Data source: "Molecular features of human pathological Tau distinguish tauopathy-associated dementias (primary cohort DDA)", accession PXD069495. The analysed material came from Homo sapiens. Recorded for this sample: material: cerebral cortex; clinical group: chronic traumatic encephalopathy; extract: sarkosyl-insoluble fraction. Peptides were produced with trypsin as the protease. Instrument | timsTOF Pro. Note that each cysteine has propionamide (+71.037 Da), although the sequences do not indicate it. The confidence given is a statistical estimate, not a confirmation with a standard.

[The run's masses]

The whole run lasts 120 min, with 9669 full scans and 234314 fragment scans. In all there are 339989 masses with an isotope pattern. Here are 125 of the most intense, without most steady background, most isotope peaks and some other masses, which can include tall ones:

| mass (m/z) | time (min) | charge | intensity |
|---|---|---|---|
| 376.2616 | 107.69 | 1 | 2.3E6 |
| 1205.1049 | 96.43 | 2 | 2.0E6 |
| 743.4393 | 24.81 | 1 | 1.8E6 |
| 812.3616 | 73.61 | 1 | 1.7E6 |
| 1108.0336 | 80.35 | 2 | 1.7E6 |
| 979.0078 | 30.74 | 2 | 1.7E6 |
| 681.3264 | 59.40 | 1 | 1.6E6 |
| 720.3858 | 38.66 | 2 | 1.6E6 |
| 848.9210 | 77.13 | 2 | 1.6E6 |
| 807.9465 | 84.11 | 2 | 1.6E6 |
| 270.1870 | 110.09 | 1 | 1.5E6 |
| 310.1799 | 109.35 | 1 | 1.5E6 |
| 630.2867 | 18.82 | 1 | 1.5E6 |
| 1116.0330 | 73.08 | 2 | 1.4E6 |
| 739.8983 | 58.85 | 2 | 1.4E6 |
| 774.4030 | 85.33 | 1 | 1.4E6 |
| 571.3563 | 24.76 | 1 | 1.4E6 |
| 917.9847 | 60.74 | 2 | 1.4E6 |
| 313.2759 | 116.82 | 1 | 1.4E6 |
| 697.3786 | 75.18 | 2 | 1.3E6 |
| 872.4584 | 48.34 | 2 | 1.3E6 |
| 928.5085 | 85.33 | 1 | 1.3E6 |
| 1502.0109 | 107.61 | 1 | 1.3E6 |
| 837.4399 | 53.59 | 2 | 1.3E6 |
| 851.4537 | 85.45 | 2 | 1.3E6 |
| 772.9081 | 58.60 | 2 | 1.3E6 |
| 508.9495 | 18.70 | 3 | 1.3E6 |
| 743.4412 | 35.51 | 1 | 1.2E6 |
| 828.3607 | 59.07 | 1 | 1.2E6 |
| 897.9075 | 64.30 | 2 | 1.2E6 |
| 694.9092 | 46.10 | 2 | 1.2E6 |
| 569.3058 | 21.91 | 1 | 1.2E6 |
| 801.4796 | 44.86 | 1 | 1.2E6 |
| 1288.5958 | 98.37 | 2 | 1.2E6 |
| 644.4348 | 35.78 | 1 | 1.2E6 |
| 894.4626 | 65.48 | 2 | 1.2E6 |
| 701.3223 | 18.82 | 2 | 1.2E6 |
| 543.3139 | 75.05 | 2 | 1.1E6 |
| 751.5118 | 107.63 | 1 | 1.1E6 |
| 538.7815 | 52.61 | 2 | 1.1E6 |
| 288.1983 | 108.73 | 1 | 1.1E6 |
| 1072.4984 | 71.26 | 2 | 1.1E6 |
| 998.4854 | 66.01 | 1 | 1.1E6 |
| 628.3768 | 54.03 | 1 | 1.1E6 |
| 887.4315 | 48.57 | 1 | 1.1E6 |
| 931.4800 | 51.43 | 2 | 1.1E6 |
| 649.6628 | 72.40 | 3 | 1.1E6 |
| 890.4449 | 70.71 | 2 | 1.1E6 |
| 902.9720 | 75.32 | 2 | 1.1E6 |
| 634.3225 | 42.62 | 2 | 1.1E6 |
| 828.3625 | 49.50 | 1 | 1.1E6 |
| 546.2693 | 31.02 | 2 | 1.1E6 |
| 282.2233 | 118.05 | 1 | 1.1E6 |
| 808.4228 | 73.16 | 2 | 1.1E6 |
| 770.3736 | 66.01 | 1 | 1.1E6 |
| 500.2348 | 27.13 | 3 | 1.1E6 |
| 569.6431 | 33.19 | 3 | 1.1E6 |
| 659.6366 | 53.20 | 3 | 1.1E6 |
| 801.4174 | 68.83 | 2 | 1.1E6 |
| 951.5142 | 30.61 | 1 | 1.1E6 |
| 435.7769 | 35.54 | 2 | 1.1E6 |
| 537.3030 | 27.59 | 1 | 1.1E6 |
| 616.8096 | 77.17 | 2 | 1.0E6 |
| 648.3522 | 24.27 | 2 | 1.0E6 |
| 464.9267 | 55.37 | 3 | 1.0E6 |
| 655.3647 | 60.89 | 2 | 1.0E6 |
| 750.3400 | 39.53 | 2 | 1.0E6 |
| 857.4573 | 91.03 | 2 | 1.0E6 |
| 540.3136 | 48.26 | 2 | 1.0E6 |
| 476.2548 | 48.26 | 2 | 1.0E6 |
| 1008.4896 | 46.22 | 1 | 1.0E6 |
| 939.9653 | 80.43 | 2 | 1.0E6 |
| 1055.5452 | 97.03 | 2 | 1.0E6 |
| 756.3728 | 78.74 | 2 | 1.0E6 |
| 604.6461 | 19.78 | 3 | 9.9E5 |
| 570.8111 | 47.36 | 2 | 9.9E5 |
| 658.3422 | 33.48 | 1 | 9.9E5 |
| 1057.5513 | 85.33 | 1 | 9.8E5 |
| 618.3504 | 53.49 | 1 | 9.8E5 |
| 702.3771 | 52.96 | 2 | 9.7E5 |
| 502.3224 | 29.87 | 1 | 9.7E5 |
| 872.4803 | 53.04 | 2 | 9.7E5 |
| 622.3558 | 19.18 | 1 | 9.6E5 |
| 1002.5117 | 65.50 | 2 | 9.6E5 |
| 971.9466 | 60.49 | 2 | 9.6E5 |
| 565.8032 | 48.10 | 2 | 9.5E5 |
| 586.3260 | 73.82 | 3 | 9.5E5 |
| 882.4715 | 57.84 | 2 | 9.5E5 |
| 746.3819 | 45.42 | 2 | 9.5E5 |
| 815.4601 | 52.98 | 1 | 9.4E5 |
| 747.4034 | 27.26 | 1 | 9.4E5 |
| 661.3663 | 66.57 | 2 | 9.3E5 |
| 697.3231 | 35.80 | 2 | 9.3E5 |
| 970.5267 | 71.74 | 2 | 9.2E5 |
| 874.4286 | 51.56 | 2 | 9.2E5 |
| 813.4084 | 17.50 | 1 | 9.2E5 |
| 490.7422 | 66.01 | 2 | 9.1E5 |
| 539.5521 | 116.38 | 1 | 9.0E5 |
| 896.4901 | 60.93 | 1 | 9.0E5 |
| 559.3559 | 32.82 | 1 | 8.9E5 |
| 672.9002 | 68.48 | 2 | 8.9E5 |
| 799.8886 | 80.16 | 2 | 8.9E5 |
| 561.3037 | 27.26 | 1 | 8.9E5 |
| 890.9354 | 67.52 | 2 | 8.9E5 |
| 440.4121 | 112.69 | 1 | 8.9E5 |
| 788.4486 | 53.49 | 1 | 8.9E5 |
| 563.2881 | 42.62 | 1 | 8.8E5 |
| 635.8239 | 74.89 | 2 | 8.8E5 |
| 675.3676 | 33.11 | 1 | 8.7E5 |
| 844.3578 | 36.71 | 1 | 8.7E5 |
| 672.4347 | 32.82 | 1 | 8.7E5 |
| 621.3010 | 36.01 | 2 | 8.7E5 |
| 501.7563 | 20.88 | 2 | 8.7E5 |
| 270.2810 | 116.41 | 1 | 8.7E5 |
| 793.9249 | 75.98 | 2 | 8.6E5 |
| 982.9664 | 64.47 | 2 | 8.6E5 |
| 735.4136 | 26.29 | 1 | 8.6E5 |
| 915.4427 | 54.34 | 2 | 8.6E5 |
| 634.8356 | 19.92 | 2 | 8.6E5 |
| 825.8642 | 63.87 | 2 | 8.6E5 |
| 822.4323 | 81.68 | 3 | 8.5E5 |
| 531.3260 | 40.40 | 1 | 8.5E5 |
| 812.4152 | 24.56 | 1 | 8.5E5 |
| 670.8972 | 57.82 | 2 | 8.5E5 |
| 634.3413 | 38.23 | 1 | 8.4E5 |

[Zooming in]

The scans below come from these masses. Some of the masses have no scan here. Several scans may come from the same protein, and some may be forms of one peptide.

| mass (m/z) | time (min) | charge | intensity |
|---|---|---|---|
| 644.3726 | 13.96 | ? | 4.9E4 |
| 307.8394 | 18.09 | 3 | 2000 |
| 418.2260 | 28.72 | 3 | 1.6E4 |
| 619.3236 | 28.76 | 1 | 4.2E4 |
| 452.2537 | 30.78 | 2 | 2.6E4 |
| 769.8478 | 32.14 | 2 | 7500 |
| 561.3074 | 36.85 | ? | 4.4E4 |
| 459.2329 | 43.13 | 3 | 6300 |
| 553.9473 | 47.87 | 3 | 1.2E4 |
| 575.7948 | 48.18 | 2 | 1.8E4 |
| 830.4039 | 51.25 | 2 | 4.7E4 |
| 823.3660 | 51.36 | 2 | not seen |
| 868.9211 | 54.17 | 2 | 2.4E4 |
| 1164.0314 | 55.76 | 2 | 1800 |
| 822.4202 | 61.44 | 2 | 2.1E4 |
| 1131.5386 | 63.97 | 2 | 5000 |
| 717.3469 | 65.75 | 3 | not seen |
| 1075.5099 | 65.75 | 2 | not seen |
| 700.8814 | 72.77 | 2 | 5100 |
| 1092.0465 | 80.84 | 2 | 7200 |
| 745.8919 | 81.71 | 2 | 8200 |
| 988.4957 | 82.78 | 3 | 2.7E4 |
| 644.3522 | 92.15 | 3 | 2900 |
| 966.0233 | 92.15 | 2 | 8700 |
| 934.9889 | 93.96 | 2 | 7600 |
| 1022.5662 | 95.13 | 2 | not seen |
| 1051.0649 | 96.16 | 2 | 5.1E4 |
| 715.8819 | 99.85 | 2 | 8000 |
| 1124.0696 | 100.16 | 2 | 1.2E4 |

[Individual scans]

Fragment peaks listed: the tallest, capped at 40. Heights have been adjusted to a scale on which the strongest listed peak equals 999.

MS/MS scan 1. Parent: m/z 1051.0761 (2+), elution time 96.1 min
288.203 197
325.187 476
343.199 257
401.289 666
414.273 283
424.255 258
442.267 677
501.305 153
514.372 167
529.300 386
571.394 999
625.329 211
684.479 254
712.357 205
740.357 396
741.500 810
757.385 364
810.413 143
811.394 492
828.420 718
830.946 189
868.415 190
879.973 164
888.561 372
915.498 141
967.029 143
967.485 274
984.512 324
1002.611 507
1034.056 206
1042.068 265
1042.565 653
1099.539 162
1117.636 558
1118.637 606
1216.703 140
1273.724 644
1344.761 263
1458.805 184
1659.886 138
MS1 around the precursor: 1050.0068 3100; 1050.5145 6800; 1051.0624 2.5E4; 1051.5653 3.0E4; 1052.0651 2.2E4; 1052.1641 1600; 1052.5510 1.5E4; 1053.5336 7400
Best candidate: GLTAVSNNAGVDNFGLGLLLR
Probability correct: 0.99
From: Succinyl-CoA:3-ketoacid coenzyme A transferase 1, mitochondrial (OXCT1, P55809)
Fragment assignments:
y2 288.203
b4-H2O 325.187
b4 343.199
y3 401.289
a5 414.273
b5-H2O 424.255
b5 442.267
a6 501.305
y4 514.372
b6 529.300
y5 571.394
b7-H2O 625.329
y6 684.479
b8-NH3 740.357
y7 741.500
b8 757.385
b9-H2O 810.413
b9-NH3 811.394
b9 828.420
b10-NH3 868.415
y17^2 879.973
y8 888.561
y18^2 915.498
b11-NH3 967.485
b11 984.512
y9 1002.611
precursor-H2O^2 1042.068
precursor-NH3^2 1042.565
b12 1099.539
y10 1117.636
y10 isotope 1118.637
y11 1216.703
y12 1273.724
y13 1344.761
y14 1458.805
y16 1659.886

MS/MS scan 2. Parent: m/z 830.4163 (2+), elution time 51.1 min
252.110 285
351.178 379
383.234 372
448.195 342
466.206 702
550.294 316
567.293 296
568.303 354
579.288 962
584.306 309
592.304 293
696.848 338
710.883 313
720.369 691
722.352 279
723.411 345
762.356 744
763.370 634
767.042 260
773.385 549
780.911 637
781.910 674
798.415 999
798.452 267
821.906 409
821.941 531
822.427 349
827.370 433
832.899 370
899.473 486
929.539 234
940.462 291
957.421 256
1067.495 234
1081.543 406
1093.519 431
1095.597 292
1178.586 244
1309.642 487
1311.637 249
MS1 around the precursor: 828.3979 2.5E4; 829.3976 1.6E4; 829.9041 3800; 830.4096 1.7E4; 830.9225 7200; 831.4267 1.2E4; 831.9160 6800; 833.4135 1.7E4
Best candidate: GGHVDLTM[Oxidation]LGAMQVSK
Probability correct: 0.99
From: Succinyl-CoA:3-ketoacid coenzyme A transferase 1, mitochondrial (OXCT1, P55809)
Fragment assignments:
b3 252.110
b4 351.178
b5-H2O 448.195
b5 466.206
b6 579.288
y5 592.304
y7 720.369
b8-CH4SO 763.370
y14^2 773.385
precursor-CH4SO^2 798.415
precursor-NH3^2 821.906
b8 827.370
b9 940.462
y10 1081.543
y12 1309.642

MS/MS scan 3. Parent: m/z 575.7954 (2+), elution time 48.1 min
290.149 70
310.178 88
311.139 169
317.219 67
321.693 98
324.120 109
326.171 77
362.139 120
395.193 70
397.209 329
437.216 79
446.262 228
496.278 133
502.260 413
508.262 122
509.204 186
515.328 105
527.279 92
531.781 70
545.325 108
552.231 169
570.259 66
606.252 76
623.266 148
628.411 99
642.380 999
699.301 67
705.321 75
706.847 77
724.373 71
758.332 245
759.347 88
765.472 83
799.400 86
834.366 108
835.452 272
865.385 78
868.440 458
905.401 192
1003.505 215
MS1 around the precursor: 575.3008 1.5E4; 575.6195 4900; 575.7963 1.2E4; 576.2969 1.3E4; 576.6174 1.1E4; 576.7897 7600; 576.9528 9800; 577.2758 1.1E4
Best candidate: FYT[Dehydrated]DPVEAVK
Probability correct: 0.55
Close rivals: FYTD[Dehydrated]PVEAVK (0.35)
Positional isomers that this scan does not fully resolve.
From: Succinyl-CoA:3-ketoacid coenzyme A transferase 1, mitochondrial (OXCT1, P55809)
Fragment assignments for the leading candidate:
b2 311.139
y3 317.219
y6^2 321.693
internal PVE 326.171
internal T[Dehydrated]DPV 395.193
internal PVEA 397.209
y4 446.262
internal PVEAV 496.278
y9^2 502.260
b4 509.204
y5 545.325
b5 606.252
y6 642.380
b6 705.321
b7 834.366
b8 905.401
y9 1003.505

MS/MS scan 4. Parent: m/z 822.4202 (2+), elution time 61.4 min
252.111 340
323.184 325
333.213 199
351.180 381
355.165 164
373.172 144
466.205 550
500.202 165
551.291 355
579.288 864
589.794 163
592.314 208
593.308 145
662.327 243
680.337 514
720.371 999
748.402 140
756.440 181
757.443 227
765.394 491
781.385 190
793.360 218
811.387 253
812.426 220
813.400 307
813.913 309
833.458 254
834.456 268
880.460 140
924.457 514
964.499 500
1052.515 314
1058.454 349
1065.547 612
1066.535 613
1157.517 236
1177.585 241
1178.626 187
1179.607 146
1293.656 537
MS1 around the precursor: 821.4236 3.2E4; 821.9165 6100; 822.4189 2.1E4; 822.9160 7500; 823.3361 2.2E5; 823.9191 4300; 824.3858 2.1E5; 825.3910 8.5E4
Compared with scan 2, the neutral mass is about 15.99 Da lighter. Shared peaks include scan 2's b3, b4, b5, b6, y5 and y7. Shifted by that mass, divided by the ion's charge: that scan's b8 to 811.387, b9 to 924.457, y10 to 1065.547, y12 to 1293.656, y14^2 to 765.394.
Best candidate: GGHVDLTMLGAMQVSK
Probability correct: 0.99
From: Succinyl-CoA:3-ketoacid coenzyme A transferase 1, mitochondrial (OXCT1, P55809)
Fragment assignments:
b3 252.111
a4 323.184
y3 333.213
b4 351.180
b5 466.205
a6 551.291
b6 579.288
y5 592.314
b7-H2O 662.327
b7 680.337
y7 720.371
y14^2 765.394
b8-H2O 793.360
b8 811.387
precursor-H2O^2 813.400
precursor-NH3^2 813.913
y8 833.458
y8 isotope 834.456
b9 924.457
y9 964.499
b11 1052.515
y10 1065.547
y11 1178.626
y12 1293.656

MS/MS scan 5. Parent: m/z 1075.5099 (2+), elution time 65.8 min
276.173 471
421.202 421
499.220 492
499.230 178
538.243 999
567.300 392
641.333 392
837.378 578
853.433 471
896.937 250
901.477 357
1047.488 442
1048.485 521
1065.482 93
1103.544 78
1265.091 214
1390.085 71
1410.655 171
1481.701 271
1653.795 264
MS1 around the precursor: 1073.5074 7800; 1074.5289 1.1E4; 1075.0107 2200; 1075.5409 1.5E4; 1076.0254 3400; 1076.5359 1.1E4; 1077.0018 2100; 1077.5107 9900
Best candidate: AGPDSAGIALYSHEDVCVFK
Probability correct: 0.90
From: Histone-arginine methyltransferase CARM1 (CARM1, Q86X55)
Fragment assignments:
b6 499.220
y4 567.300
b10 853.433
y16-NH3^2 896.937
y8 1047.488
y8 isotope 1048.485
b12 1103.544
y11 1410.655
y12 1481.701

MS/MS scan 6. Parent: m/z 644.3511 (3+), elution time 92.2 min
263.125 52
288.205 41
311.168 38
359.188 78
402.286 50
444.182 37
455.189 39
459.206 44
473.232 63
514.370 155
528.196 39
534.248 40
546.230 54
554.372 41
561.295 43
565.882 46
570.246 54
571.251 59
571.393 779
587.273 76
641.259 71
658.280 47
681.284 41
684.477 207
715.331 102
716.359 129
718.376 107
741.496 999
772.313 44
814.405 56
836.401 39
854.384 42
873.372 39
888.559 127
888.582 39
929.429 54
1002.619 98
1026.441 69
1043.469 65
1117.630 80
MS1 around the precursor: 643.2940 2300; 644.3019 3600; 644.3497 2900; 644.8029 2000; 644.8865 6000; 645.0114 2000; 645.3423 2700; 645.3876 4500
Against scan 1, this peptide measures about 170.11 Da lighter. The peaks in common include scan 1's y2, y4, y5, y6, y7, y8, y9 and y10. Moved by the same mass: scan 1's b6 to 359.188 (b4 here), b8 to 587.273 (b6 here), b11 to 814.405 (b9 here), b12 to 929.429 (b10 here).
Best candidate: TAVSNNAGVDNFGLGLLLR
Probability correct: 0.99
From: Succinyl-CoA:3-ketoacid coenzyme A transferase 1, mitochondrial (OXCT1, P55809)
Fragment assignments:
y2 288.205
b4 359.188
b5 473.232
y4 514.370
y5-NH3 554.372
b6-NH3 570.246
y5 571.393
b6 587.273
y6 684.477
b8 715.331
y7 741.496
b9 814.405
y8 888.559
b10 929.429
y9 1002.619
b11-NH3 1026.441
b11 1043.469
y10 1117.630

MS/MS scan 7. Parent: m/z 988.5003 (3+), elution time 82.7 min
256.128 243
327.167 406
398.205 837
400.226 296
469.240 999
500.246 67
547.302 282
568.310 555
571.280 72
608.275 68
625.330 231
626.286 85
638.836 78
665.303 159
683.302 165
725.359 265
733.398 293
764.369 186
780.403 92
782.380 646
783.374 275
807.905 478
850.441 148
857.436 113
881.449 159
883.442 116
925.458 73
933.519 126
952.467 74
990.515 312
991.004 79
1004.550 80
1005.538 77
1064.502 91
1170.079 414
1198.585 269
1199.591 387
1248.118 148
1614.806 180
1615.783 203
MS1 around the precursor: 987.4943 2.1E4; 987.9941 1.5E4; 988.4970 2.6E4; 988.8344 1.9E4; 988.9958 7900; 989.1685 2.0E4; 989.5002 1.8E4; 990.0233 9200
Best candidate: [Acetyl]-AAAAAAVGPGAGGAGSAVPGGAGPCATVSVFPGAR
Probability correct: 0.90
From: Histone-arginine methyltransferase CARM1 (CARM1, Q86X55)
Fragment assignments:
b3 256.128
b4 327.167
b5 398.205
y4 400.226
b6 469.240
y5 547.302
b7 568.310
b8 625.330
y7 733.398
y17^2 807.905
b11 850.441
y18^2 857.436
y9 933.519
y10 1004.550
y27^2 1170.079
y28^2 1198.585
y29^2 1248.118
y17 1614.806

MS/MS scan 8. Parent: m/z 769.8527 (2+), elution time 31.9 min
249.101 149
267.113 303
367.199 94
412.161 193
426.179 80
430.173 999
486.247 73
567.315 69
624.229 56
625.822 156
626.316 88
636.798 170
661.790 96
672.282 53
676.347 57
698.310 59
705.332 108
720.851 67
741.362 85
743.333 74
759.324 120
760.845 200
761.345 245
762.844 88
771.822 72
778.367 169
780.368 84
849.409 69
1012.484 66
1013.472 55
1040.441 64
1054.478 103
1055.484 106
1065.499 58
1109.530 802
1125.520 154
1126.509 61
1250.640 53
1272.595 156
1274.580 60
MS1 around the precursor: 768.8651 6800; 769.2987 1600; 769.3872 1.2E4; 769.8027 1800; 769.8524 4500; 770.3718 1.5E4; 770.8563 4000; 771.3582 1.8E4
Best candidate: EHYPN[Deamidated]GVCTVYGK
Probability correct: 0.90
From: F-actin-capping protein subunit alpha-2 (CAPZA2, P47755)
Fragment assignments:
b2-H2O 249.101
b2 267.113
y3 367.199
b3-H2O 412.161
b3 430.173
y5 567.315
y11^2 636.798
y12^2 705.332
y6 741.362
precursor-H2O^2 760.845
precursor-NH3^2 761.345
y9 1012.484
y10 1109.530
y11 1272.595

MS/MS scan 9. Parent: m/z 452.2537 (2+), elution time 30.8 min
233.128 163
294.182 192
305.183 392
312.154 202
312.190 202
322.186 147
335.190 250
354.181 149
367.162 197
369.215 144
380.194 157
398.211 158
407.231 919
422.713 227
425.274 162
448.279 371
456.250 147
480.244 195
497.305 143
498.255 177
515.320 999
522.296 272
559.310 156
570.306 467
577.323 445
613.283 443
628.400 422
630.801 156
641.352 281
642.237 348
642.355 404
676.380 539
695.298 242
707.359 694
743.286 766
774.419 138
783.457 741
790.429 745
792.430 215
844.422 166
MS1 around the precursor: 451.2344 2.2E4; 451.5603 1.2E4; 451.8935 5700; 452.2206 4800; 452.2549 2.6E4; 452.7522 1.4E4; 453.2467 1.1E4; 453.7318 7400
Best candidate: CTLPLTGK
Probability correct: 0.60
From: Succinyl-CoA:3-ketoacid coenzyme A transferase 1, mitochondrial (OXCT1, P55809), if the peptide is right
Fragment assignments:
y3 305.183
y5-H2O 497.305
y5 515.320
y6 628.400

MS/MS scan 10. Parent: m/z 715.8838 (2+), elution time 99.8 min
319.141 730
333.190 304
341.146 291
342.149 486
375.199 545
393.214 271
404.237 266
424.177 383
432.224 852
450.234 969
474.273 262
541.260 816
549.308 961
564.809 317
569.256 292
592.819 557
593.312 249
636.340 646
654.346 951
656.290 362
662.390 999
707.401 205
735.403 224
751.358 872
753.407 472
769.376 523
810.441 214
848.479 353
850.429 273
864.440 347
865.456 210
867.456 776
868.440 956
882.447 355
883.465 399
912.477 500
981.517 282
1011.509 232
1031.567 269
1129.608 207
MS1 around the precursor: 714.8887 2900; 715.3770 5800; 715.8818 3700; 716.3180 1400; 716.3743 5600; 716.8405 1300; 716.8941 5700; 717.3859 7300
Best candidate: DIPDGATVLVGGFGL
Probability correct: 0.90
From: Succinyl-CoA:3-ketoacid coenzyme A transferase 1, mitochondrial (OXCT1, P55809)
Fragment assignments:
internal GGFG 319.141
internal PDGA 341.146
y4 393.214
y5 450.234
a6 541.260
y6 549.308
b6 569.256
y7 662.390
b8-H2O 751.358
b8 769.376
b9-H2O 864.440
b9 882.447
b10 981.517

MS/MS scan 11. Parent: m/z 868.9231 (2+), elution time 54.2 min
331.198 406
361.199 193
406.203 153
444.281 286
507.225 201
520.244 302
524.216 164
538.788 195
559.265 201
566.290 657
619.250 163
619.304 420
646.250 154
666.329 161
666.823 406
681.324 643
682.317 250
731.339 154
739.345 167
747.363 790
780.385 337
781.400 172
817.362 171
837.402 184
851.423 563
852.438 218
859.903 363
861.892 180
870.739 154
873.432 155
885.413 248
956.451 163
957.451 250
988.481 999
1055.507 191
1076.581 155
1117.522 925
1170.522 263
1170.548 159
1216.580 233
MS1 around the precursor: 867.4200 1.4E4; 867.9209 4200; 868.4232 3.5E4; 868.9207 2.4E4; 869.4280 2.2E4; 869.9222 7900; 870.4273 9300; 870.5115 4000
Best candidate: IEYNVEHAVDYVER selected as M+1
Probability correct: 0.90
From: Syntaxin-1A (STX1A, Q16623)
Fragment assignments:
b3 406.203
b4 520.244
y9^2 559.265
y4 566.290
b5 619.304
y5 681.324
b6-NH3 731.339
y12^2 747.363
y6 780.385
y7 851.423
precursor-NH3^2 859.903
b7 885.413
b8 956.451
b8 isotope 957.451
y8 988.481
b9 1055.507
y9 1117.522
b10 1170.548
y10 1216.580

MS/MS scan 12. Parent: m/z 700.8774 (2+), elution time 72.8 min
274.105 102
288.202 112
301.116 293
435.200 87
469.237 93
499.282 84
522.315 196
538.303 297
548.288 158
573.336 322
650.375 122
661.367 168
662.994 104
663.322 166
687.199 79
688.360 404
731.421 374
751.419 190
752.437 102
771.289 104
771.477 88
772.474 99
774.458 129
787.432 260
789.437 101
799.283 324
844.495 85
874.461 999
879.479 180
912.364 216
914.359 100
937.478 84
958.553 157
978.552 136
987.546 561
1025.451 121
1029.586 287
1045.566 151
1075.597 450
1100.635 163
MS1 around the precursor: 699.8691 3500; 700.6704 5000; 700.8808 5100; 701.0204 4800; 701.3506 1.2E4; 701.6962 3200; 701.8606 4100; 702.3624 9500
Best candidate: GDQILSVN[Deamidated]GIDLR
Probability correct: 0.99
From: Disks large homolog 2 (DLG2, Q15700)
Fragment assignments:
y2 288.202
b3 301.116
y4-NH3 499.282
y5 573.336
y6 688.360
y7 787.432
y8 874.461
y9 987.546
y10 1100.635

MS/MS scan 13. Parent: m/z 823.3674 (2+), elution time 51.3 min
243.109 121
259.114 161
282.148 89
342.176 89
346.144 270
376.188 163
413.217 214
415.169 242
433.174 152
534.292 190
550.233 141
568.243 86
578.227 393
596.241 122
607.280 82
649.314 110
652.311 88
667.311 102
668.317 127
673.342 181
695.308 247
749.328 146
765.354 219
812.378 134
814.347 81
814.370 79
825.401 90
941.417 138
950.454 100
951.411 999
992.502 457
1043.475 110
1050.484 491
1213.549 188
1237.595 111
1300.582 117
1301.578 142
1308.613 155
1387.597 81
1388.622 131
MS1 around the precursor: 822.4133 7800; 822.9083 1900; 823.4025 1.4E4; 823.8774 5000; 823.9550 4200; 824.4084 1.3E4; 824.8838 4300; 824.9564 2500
Best candidate: [Formyl]-MVSSYVGENAEFER
Probability correct: 0.40
From: Succinyl-CoA:3-ketoacid coenzyme A transferase 1, mitochondrial (OXCT1, P55809), if the peptide is right
Fragment assignments:
b2 259.114
b3 346.144
b4-H2O 415.169
b4 433.174
a5 568.243
b5-H2O 578.227
b5 596.241
y10^2 607.280
a6 667.311
b6 695.308
y6 765.354
precursor-H2O^2 814.347
y8 951.411
y9 1050.484
y10 1213.549
y11 1300.582
y11 isotope 1301.578
y12 1387.597

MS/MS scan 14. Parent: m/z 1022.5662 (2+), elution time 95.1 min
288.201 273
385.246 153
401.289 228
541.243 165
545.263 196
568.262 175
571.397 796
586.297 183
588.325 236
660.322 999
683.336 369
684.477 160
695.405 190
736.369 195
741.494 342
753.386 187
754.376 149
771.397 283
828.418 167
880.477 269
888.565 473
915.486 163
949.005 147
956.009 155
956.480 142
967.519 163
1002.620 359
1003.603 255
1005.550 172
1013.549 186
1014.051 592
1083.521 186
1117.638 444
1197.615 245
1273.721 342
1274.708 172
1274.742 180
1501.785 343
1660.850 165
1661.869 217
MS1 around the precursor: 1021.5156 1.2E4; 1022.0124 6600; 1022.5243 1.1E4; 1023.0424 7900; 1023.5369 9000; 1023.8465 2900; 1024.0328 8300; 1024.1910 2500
Compared with scan 1, the neutral mass is about 57.02 Da lighter. The peaks in common include that scan's y5, y6, y7, y8, y9, y10, y12 and y18^2. Shifted by that mass: scan 1's b5 to 385.246 (b4 here), b9 to 771.397 (b8 here).
Best candidate: LTAVSNNAGVDNFGLGLLLR
Probability correct: 0.99
From: Succinyl-CoA:3-ketoacid coenzyme A transferase 1, mitochondrial (OXCT1, P55809)
Fragment assignments:
y2 288.201
b4 385.246
y3 401.289
y5 571.397
b7-NH3 683.336
y6 684.477
y7 741.494
b8-H2O 753.386
b8-NH3 754.376
b8 771.397
b9 828.418
y8 888.565
y18^2 915.486
y9 1002.620
precursor-H2O^2 1013.549
precursor-NH3^2 1014.051
y10 1117.638
y12 1273.721

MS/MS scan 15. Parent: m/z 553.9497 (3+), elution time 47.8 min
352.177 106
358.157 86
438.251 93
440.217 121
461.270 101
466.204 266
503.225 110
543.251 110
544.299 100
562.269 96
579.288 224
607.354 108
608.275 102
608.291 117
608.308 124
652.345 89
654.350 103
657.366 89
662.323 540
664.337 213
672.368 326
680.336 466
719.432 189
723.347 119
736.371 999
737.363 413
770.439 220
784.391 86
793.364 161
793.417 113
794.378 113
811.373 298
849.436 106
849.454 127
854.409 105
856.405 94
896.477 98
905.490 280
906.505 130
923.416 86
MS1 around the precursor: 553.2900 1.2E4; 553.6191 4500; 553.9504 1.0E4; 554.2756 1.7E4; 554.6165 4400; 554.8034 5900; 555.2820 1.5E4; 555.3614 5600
Compared with scan 4, this peptide measures about 16.00 Da heavier. Shared peaks include scan 4's b5, b6, b7 and b8. Shifted by that mass: scan 4's y5 to 608.308, y7 to 736.371, y8 to 849.454.
Best candidate: GGHVDLTMLGAM[Oxidation]QVSK
Probability correct: 0.90
From: Succinyl-CoA:3-ketoacid coenzyme A transferase 1, mitochondrial (OXCT1, P55809)
Fragment assignments:
y4 461.270
b5 466.204
b6 579.288
y5 608.308
a7 652.345
b7-H2O 662.323
y7-CH4SO 672.368
b7 680.336
y7 736.371
b8-H2O 793.364
b8 811.373
y8 849.454

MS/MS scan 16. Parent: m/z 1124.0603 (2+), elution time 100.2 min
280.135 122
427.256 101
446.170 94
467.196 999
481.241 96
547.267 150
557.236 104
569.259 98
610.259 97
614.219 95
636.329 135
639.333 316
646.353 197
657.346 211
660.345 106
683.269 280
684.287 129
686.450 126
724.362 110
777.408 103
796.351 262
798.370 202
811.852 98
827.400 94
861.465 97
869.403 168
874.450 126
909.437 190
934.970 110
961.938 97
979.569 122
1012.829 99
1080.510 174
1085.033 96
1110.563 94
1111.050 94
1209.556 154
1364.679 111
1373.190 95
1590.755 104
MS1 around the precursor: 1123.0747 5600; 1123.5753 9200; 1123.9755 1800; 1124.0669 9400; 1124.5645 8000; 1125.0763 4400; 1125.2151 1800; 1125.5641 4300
Best candidate: VEEVSLPEQVDIIISEPMGY
Probability correct: 0.90
From: Histone-arginine methyltransferase CARM1 (CARM1, Q86X55)
Fragment assignments:
y4 467.196
internal PEQVD 569.259
b6-H2O 639.333
b6 657.346
y6 683.269
y7 796.351
y8 909.437
b10 1110.563
y12 1364.679
y14 1590.755

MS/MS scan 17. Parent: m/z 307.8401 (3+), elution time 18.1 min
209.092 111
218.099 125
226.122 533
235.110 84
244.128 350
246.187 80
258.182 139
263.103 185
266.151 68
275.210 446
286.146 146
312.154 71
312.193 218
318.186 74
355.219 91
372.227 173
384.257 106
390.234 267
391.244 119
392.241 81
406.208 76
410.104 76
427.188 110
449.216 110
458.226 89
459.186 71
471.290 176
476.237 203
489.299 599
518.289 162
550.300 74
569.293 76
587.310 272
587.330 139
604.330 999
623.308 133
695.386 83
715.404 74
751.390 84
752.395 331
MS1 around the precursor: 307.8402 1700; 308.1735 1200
Best candidate: AVFDVDKK
Probability correct: 0.99
From: Succinyl-CoA:3-ketoacid coenzyme A transferase 1, mitochondrial (OXCT1, P55809)
Fragment assignments:
internal FD-CO 235.110
internal DK 244.128
y2-NH3 258.182
internal FD 263.103
y2 275.210
b3 318.186
y3-H2O 372.227
y3 390.234
internal DVDK 458.226
y4-H2O 471.290
y4 489.299
y5-NH3 587.310
y5 604.330
y6 751.390

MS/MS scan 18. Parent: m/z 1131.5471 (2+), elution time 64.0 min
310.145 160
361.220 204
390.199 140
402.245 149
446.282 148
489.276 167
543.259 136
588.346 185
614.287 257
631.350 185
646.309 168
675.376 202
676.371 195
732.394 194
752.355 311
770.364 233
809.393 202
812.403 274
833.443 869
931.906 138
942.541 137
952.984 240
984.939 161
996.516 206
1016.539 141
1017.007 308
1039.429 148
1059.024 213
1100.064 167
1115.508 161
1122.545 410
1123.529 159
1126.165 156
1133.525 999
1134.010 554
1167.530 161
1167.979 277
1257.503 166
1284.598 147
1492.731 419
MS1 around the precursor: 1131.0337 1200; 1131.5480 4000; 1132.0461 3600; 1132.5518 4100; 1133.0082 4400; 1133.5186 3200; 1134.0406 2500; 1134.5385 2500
Best candidate: FIEAGQYN[Deamidated]DNLYGTSVQSVR
Probability correct: 0.45
Close rivals: FIEAGQYNDNLYGTSVQSVR selected as M+1 (0.40); FIEAGQYNDN[Deamidated]LYGTSVQSVR (0.10)
From: Disks large homolog 2 (DLG2, Q15700)
Fragment assignments for the leading candidate:
y3 361.220
b3 390.199
y4 489.276
y5 588.346
b6 646.309
y6 675.376
b7 809.393
y8 833.443
y9 996.516
b9 1039.429
precursor-H2O^2 1122.545

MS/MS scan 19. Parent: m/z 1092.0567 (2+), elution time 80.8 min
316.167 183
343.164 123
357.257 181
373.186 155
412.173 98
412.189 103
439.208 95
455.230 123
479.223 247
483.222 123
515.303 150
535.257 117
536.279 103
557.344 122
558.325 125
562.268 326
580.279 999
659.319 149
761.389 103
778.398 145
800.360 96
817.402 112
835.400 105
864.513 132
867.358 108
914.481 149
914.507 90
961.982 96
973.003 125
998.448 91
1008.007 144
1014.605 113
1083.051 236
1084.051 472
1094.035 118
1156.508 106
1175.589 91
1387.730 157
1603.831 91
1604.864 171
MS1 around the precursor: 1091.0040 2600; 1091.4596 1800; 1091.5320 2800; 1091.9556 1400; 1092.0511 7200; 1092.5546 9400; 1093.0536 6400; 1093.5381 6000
Best candidate: PAFYTPTGYGTLVQEGGSPIK
Probability correct: 0.90
From: Succinyl-CoA:3-ketoacid coenzyme A transferase 1, mitochondrial (OXCT1, P55809)
Fragment assignments:
b3 316.167
internal FYT 412.189
b4 479.223
internal AFYT 483.222
y6 558.325
b5-H2O 562.268
b5 580.279
b6-H2O 659.319
b8-H2O 817.402
b8 835.400
y9 914.507
b9 998.448
y19^2 1008.007
precursor-H2O^2 1083.051
y14-H2O 1387.730
y16 1603.831

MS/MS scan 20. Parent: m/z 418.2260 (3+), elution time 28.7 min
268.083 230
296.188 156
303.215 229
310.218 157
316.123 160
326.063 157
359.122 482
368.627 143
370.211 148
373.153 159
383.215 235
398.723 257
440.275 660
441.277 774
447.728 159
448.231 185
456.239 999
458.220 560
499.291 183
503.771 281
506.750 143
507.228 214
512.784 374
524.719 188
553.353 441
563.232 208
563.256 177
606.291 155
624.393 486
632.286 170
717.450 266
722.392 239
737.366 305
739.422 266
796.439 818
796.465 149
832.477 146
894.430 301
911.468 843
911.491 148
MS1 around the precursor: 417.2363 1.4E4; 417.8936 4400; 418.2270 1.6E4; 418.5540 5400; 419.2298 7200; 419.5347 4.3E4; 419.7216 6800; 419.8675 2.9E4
Best candidate: DIIN[Deamidated]GDAIHKR
Probability correct: 0.99
From: Protein SCAI (SCAI, Q8N9R8)
Fragment assignments:
y2 303.215
internal N[Deamidated]GDA 359.122
y6^2 370.211
y7^2 398.723
y3 440.275
y8-NH3^2 447.728
y8^2 456.239
y9-H2O^2 503.771
y9^2 512.784
y4 553.353
y5 624.393
y6-NH3 722.392
y6 739.422
y7 796.439
y8-NH3 894.430
y8 911.468

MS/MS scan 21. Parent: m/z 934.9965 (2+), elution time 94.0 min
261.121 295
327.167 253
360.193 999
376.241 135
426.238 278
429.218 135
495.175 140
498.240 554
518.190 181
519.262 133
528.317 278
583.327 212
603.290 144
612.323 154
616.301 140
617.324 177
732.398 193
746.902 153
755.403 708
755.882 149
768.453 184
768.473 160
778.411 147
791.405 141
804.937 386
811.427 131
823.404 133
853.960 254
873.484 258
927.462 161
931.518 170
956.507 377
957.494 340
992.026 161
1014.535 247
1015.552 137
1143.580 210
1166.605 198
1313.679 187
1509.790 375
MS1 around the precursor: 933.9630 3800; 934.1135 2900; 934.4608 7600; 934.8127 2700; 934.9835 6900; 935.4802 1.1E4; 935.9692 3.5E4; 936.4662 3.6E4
Best candidate: YPVPVFSTFVLTGAAGDK
Probability correct: 0.90
From: DENN domain-containing protein 4B (DENND4B, O75064)
Fragment assignments:
b2 261.121
b3 360.193
y8 732.398
y15^2 755.403
y16^2 804.937
y12 1166.605
y13 1313.679
y15 1509.790

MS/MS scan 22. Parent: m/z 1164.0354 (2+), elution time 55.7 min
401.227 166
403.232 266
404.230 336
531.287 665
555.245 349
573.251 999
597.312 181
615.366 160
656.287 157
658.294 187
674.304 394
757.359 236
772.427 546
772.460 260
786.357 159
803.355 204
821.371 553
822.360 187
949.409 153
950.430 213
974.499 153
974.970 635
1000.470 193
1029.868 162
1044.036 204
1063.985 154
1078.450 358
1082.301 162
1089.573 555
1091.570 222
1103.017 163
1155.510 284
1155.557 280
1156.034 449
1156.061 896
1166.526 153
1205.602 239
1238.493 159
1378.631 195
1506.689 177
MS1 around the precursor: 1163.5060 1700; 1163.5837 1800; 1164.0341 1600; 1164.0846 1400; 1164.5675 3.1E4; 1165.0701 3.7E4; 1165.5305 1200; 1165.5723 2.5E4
Best candidate: EAGDTVTFQCDPGYQLQGQAK
Probability correct: 0.90
From: CUB and sushi domain-containing protein 1 (CSMD1, Q96PZ7)
Fragment assignments:
y4 403.232
y5 531.287
b6-H2O 555.245
b6 573.251
b7-H2O 656.287
b7 674.304
y7 772.427
b8-H2O 803.355
b8 821.371
b9 949.409
y19^2 1063.985
y10 1089.573
precursor-NH3^2 1155.510
b11 1238.493
y12 1378.631
y13 1506.689

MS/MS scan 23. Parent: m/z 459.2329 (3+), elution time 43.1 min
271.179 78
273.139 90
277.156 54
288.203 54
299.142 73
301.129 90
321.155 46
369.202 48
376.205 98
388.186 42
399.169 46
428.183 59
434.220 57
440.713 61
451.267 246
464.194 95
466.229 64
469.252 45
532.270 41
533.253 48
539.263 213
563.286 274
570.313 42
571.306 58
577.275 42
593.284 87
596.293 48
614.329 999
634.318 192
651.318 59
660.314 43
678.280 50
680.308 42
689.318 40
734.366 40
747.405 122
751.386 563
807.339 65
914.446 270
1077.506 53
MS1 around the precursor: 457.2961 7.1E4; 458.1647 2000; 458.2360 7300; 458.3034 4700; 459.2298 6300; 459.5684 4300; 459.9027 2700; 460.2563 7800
Best candidate: GQLYYHYYLR
Probability correct: 0.99
From: Protein SCAI (SCAI, Q8N9R8)
Fragment assignments:
a3 271.179
internal LY 277.156
y2 288.203
internal YH 301.129
y5^2 376.205
y3 451.267
internal YYH 464.194
y7^2 539.263
internal LYYH 577.275
y4 614.329
y9-NH3^2 651.318
y5-NH3 734.366
y5 751.386
y6 914.446
y7 1077.506

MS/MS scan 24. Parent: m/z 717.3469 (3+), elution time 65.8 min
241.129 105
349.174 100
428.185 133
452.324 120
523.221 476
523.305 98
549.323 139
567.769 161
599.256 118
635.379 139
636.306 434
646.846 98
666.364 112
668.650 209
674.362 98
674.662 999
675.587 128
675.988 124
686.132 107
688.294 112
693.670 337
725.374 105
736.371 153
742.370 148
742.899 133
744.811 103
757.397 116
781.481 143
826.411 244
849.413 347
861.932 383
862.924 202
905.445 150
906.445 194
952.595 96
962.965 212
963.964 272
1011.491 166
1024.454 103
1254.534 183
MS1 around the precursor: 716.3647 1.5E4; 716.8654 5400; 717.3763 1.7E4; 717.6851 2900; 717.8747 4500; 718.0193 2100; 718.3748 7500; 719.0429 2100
Best candidate: AGPDSAGIALYSHEDVCVFK
Probability correct: 0.90
From: Histone-arginine methyltransferase CARM1 (CARM1, Q86X55)
Fragment assignments:
b5 428.185
y9^2 567.769
y5 666.364
y18^3 674.662
y19^3 693.670
y14^2 826.411
y15^2 861.932
y16^2 905.445
y17^2 962.965
y18^2 1011.491

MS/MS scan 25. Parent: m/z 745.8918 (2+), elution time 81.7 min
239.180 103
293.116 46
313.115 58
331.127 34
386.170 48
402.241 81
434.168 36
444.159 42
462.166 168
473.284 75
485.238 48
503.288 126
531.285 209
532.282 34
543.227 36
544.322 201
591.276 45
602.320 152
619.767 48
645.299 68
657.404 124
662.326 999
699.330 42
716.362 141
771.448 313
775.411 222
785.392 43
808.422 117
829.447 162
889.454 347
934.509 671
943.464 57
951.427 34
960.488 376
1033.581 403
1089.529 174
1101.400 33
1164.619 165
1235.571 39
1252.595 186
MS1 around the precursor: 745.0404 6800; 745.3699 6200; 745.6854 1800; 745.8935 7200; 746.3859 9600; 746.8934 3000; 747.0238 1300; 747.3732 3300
Best candidate: TLCDVILMVQER
Probability correct: 0.90
From: Kelch-like protein 7 (KLHL7, Q8IXQ5)
Fragment assignments:
y4 531.285
y5-NH3 645.299
y5 662.326
b6 716.362
y6 775.411
b7 829.447
b8 960.488

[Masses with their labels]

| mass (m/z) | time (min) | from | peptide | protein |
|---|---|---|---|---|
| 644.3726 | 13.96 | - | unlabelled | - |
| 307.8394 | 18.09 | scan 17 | AVFDVDKK | OXCT1 |
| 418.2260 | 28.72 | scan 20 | DIIN[Deamidated]GDAIHKR | SCAI |
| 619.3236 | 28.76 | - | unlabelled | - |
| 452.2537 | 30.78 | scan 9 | CTLPLTGK (uncertain) | OXCT1, if the peptide is right |
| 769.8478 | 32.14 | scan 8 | EHYPN[Deamidated]GVCTVYGK | CAPZA2 |
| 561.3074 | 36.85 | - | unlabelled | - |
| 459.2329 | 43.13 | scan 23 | GQLYYHYYLR | SCAI |
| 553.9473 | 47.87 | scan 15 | GGHVDLTMLGAM[Oxidation]QVSK | OXCT1 |
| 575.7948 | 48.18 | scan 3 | FYT[Dehydrated]DPVEAVK (site uncertain) | OXCT1 |
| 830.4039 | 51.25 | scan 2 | GGHVDLTM[Oxidation]LGAMQVSK | OXCT1 |
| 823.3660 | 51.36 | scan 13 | [Formyl]-MVSSYVGENAEFER (only a guess) | OXCT1, if the peptide is right |
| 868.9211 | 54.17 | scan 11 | IEYNVEHAVDYVER selected as M+1 | STX1A |
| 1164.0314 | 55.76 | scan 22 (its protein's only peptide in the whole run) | EAGDTVTFQCDPGYQLQGQAK | CSMD1 (rests on one peptide) |
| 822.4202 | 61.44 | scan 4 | GGHVDLTMLGAMQVSK | OXCT1 |
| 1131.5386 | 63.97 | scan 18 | FIEAGQYN[Deamidated]DNLYGTSVQSVR (modification uncertain) | DLG2 |
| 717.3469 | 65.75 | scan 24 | AGPDSAGIALYSHEDVCVFK | CARM1 |
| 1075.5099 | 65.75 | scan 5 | AGPDSAGIALYSHEDVCVFK | CARM1 |
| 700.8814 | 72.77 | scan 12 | GDQILSVN[Deamidated]GIDLR | DLG2 |
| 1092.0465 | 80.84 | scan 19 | PAFYTPTGYGTLVQEGGSPIK | OXCT1 |
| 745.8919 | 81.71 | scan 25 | TLCDVILMVQER | KLHL7 |
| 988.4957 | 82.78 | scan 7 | [Acetyl]-AAAAAAVGPGAGGAGSAVPGGAGPCATVSVFPGAR | CARM1 |
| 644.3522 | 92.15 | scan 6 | TAVSNNAGVDNFGLGLLLR | OXCT1 |
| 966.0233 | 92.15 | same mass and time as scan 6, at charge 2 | TAVSNNAGVDNFGLGLLLR | OXCT1 |
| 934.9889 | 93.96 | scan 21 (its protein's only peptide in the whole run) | YPVPVFSTFVLTGAAGDK | DENND4B (rests on one peptide) |
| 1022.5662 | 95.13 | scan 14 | LTAVSNNAGVDNFGLGLLLR | OXCT1 |
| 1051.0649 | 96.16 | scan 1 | GLTAVSNNAGVDNFGLGLLLR | OXCT1 |
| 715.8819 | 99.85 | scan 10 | DIPDGATVLVGGFGL | OXCT1 |
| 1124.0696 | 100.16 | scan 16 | VEEVSLPEQVDIIISEPMGY | CARM1 |

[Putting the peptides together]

- Scans 1, 2, 3, 4, 6, 10, 14, 15, 17 and 19: 8 peptides of Succinyl-CoA:3-ketoacid coenzyme A transferase 1, mitochondrial (OXCT1, P55809). These scans cover residues 42-66, 84-104, 153-173, 391-406 and 474-481 of its 520 residues. Scans 9 and 13 may belong here too.
- Scans 5, 7, 16 and 24: 3 peptides of Histone-arginine methyltransferase CARM1 (CARM1, Q86X55). These scans cover residues 2-36, 62-81 and 242-261 of its 608 residues.
- Scans 12 and 18: 2 peptides of Disks large homolog 2 (DLG2, Q15700). These scans cover residues 464-476 and 744-763 of its 870 residues.
- Scans 20 and 23: 2 peptides of Protein SCAI (SCAI, Q8N9R8). These scans cover residues 131-140 and 396-406 of its 606 residues.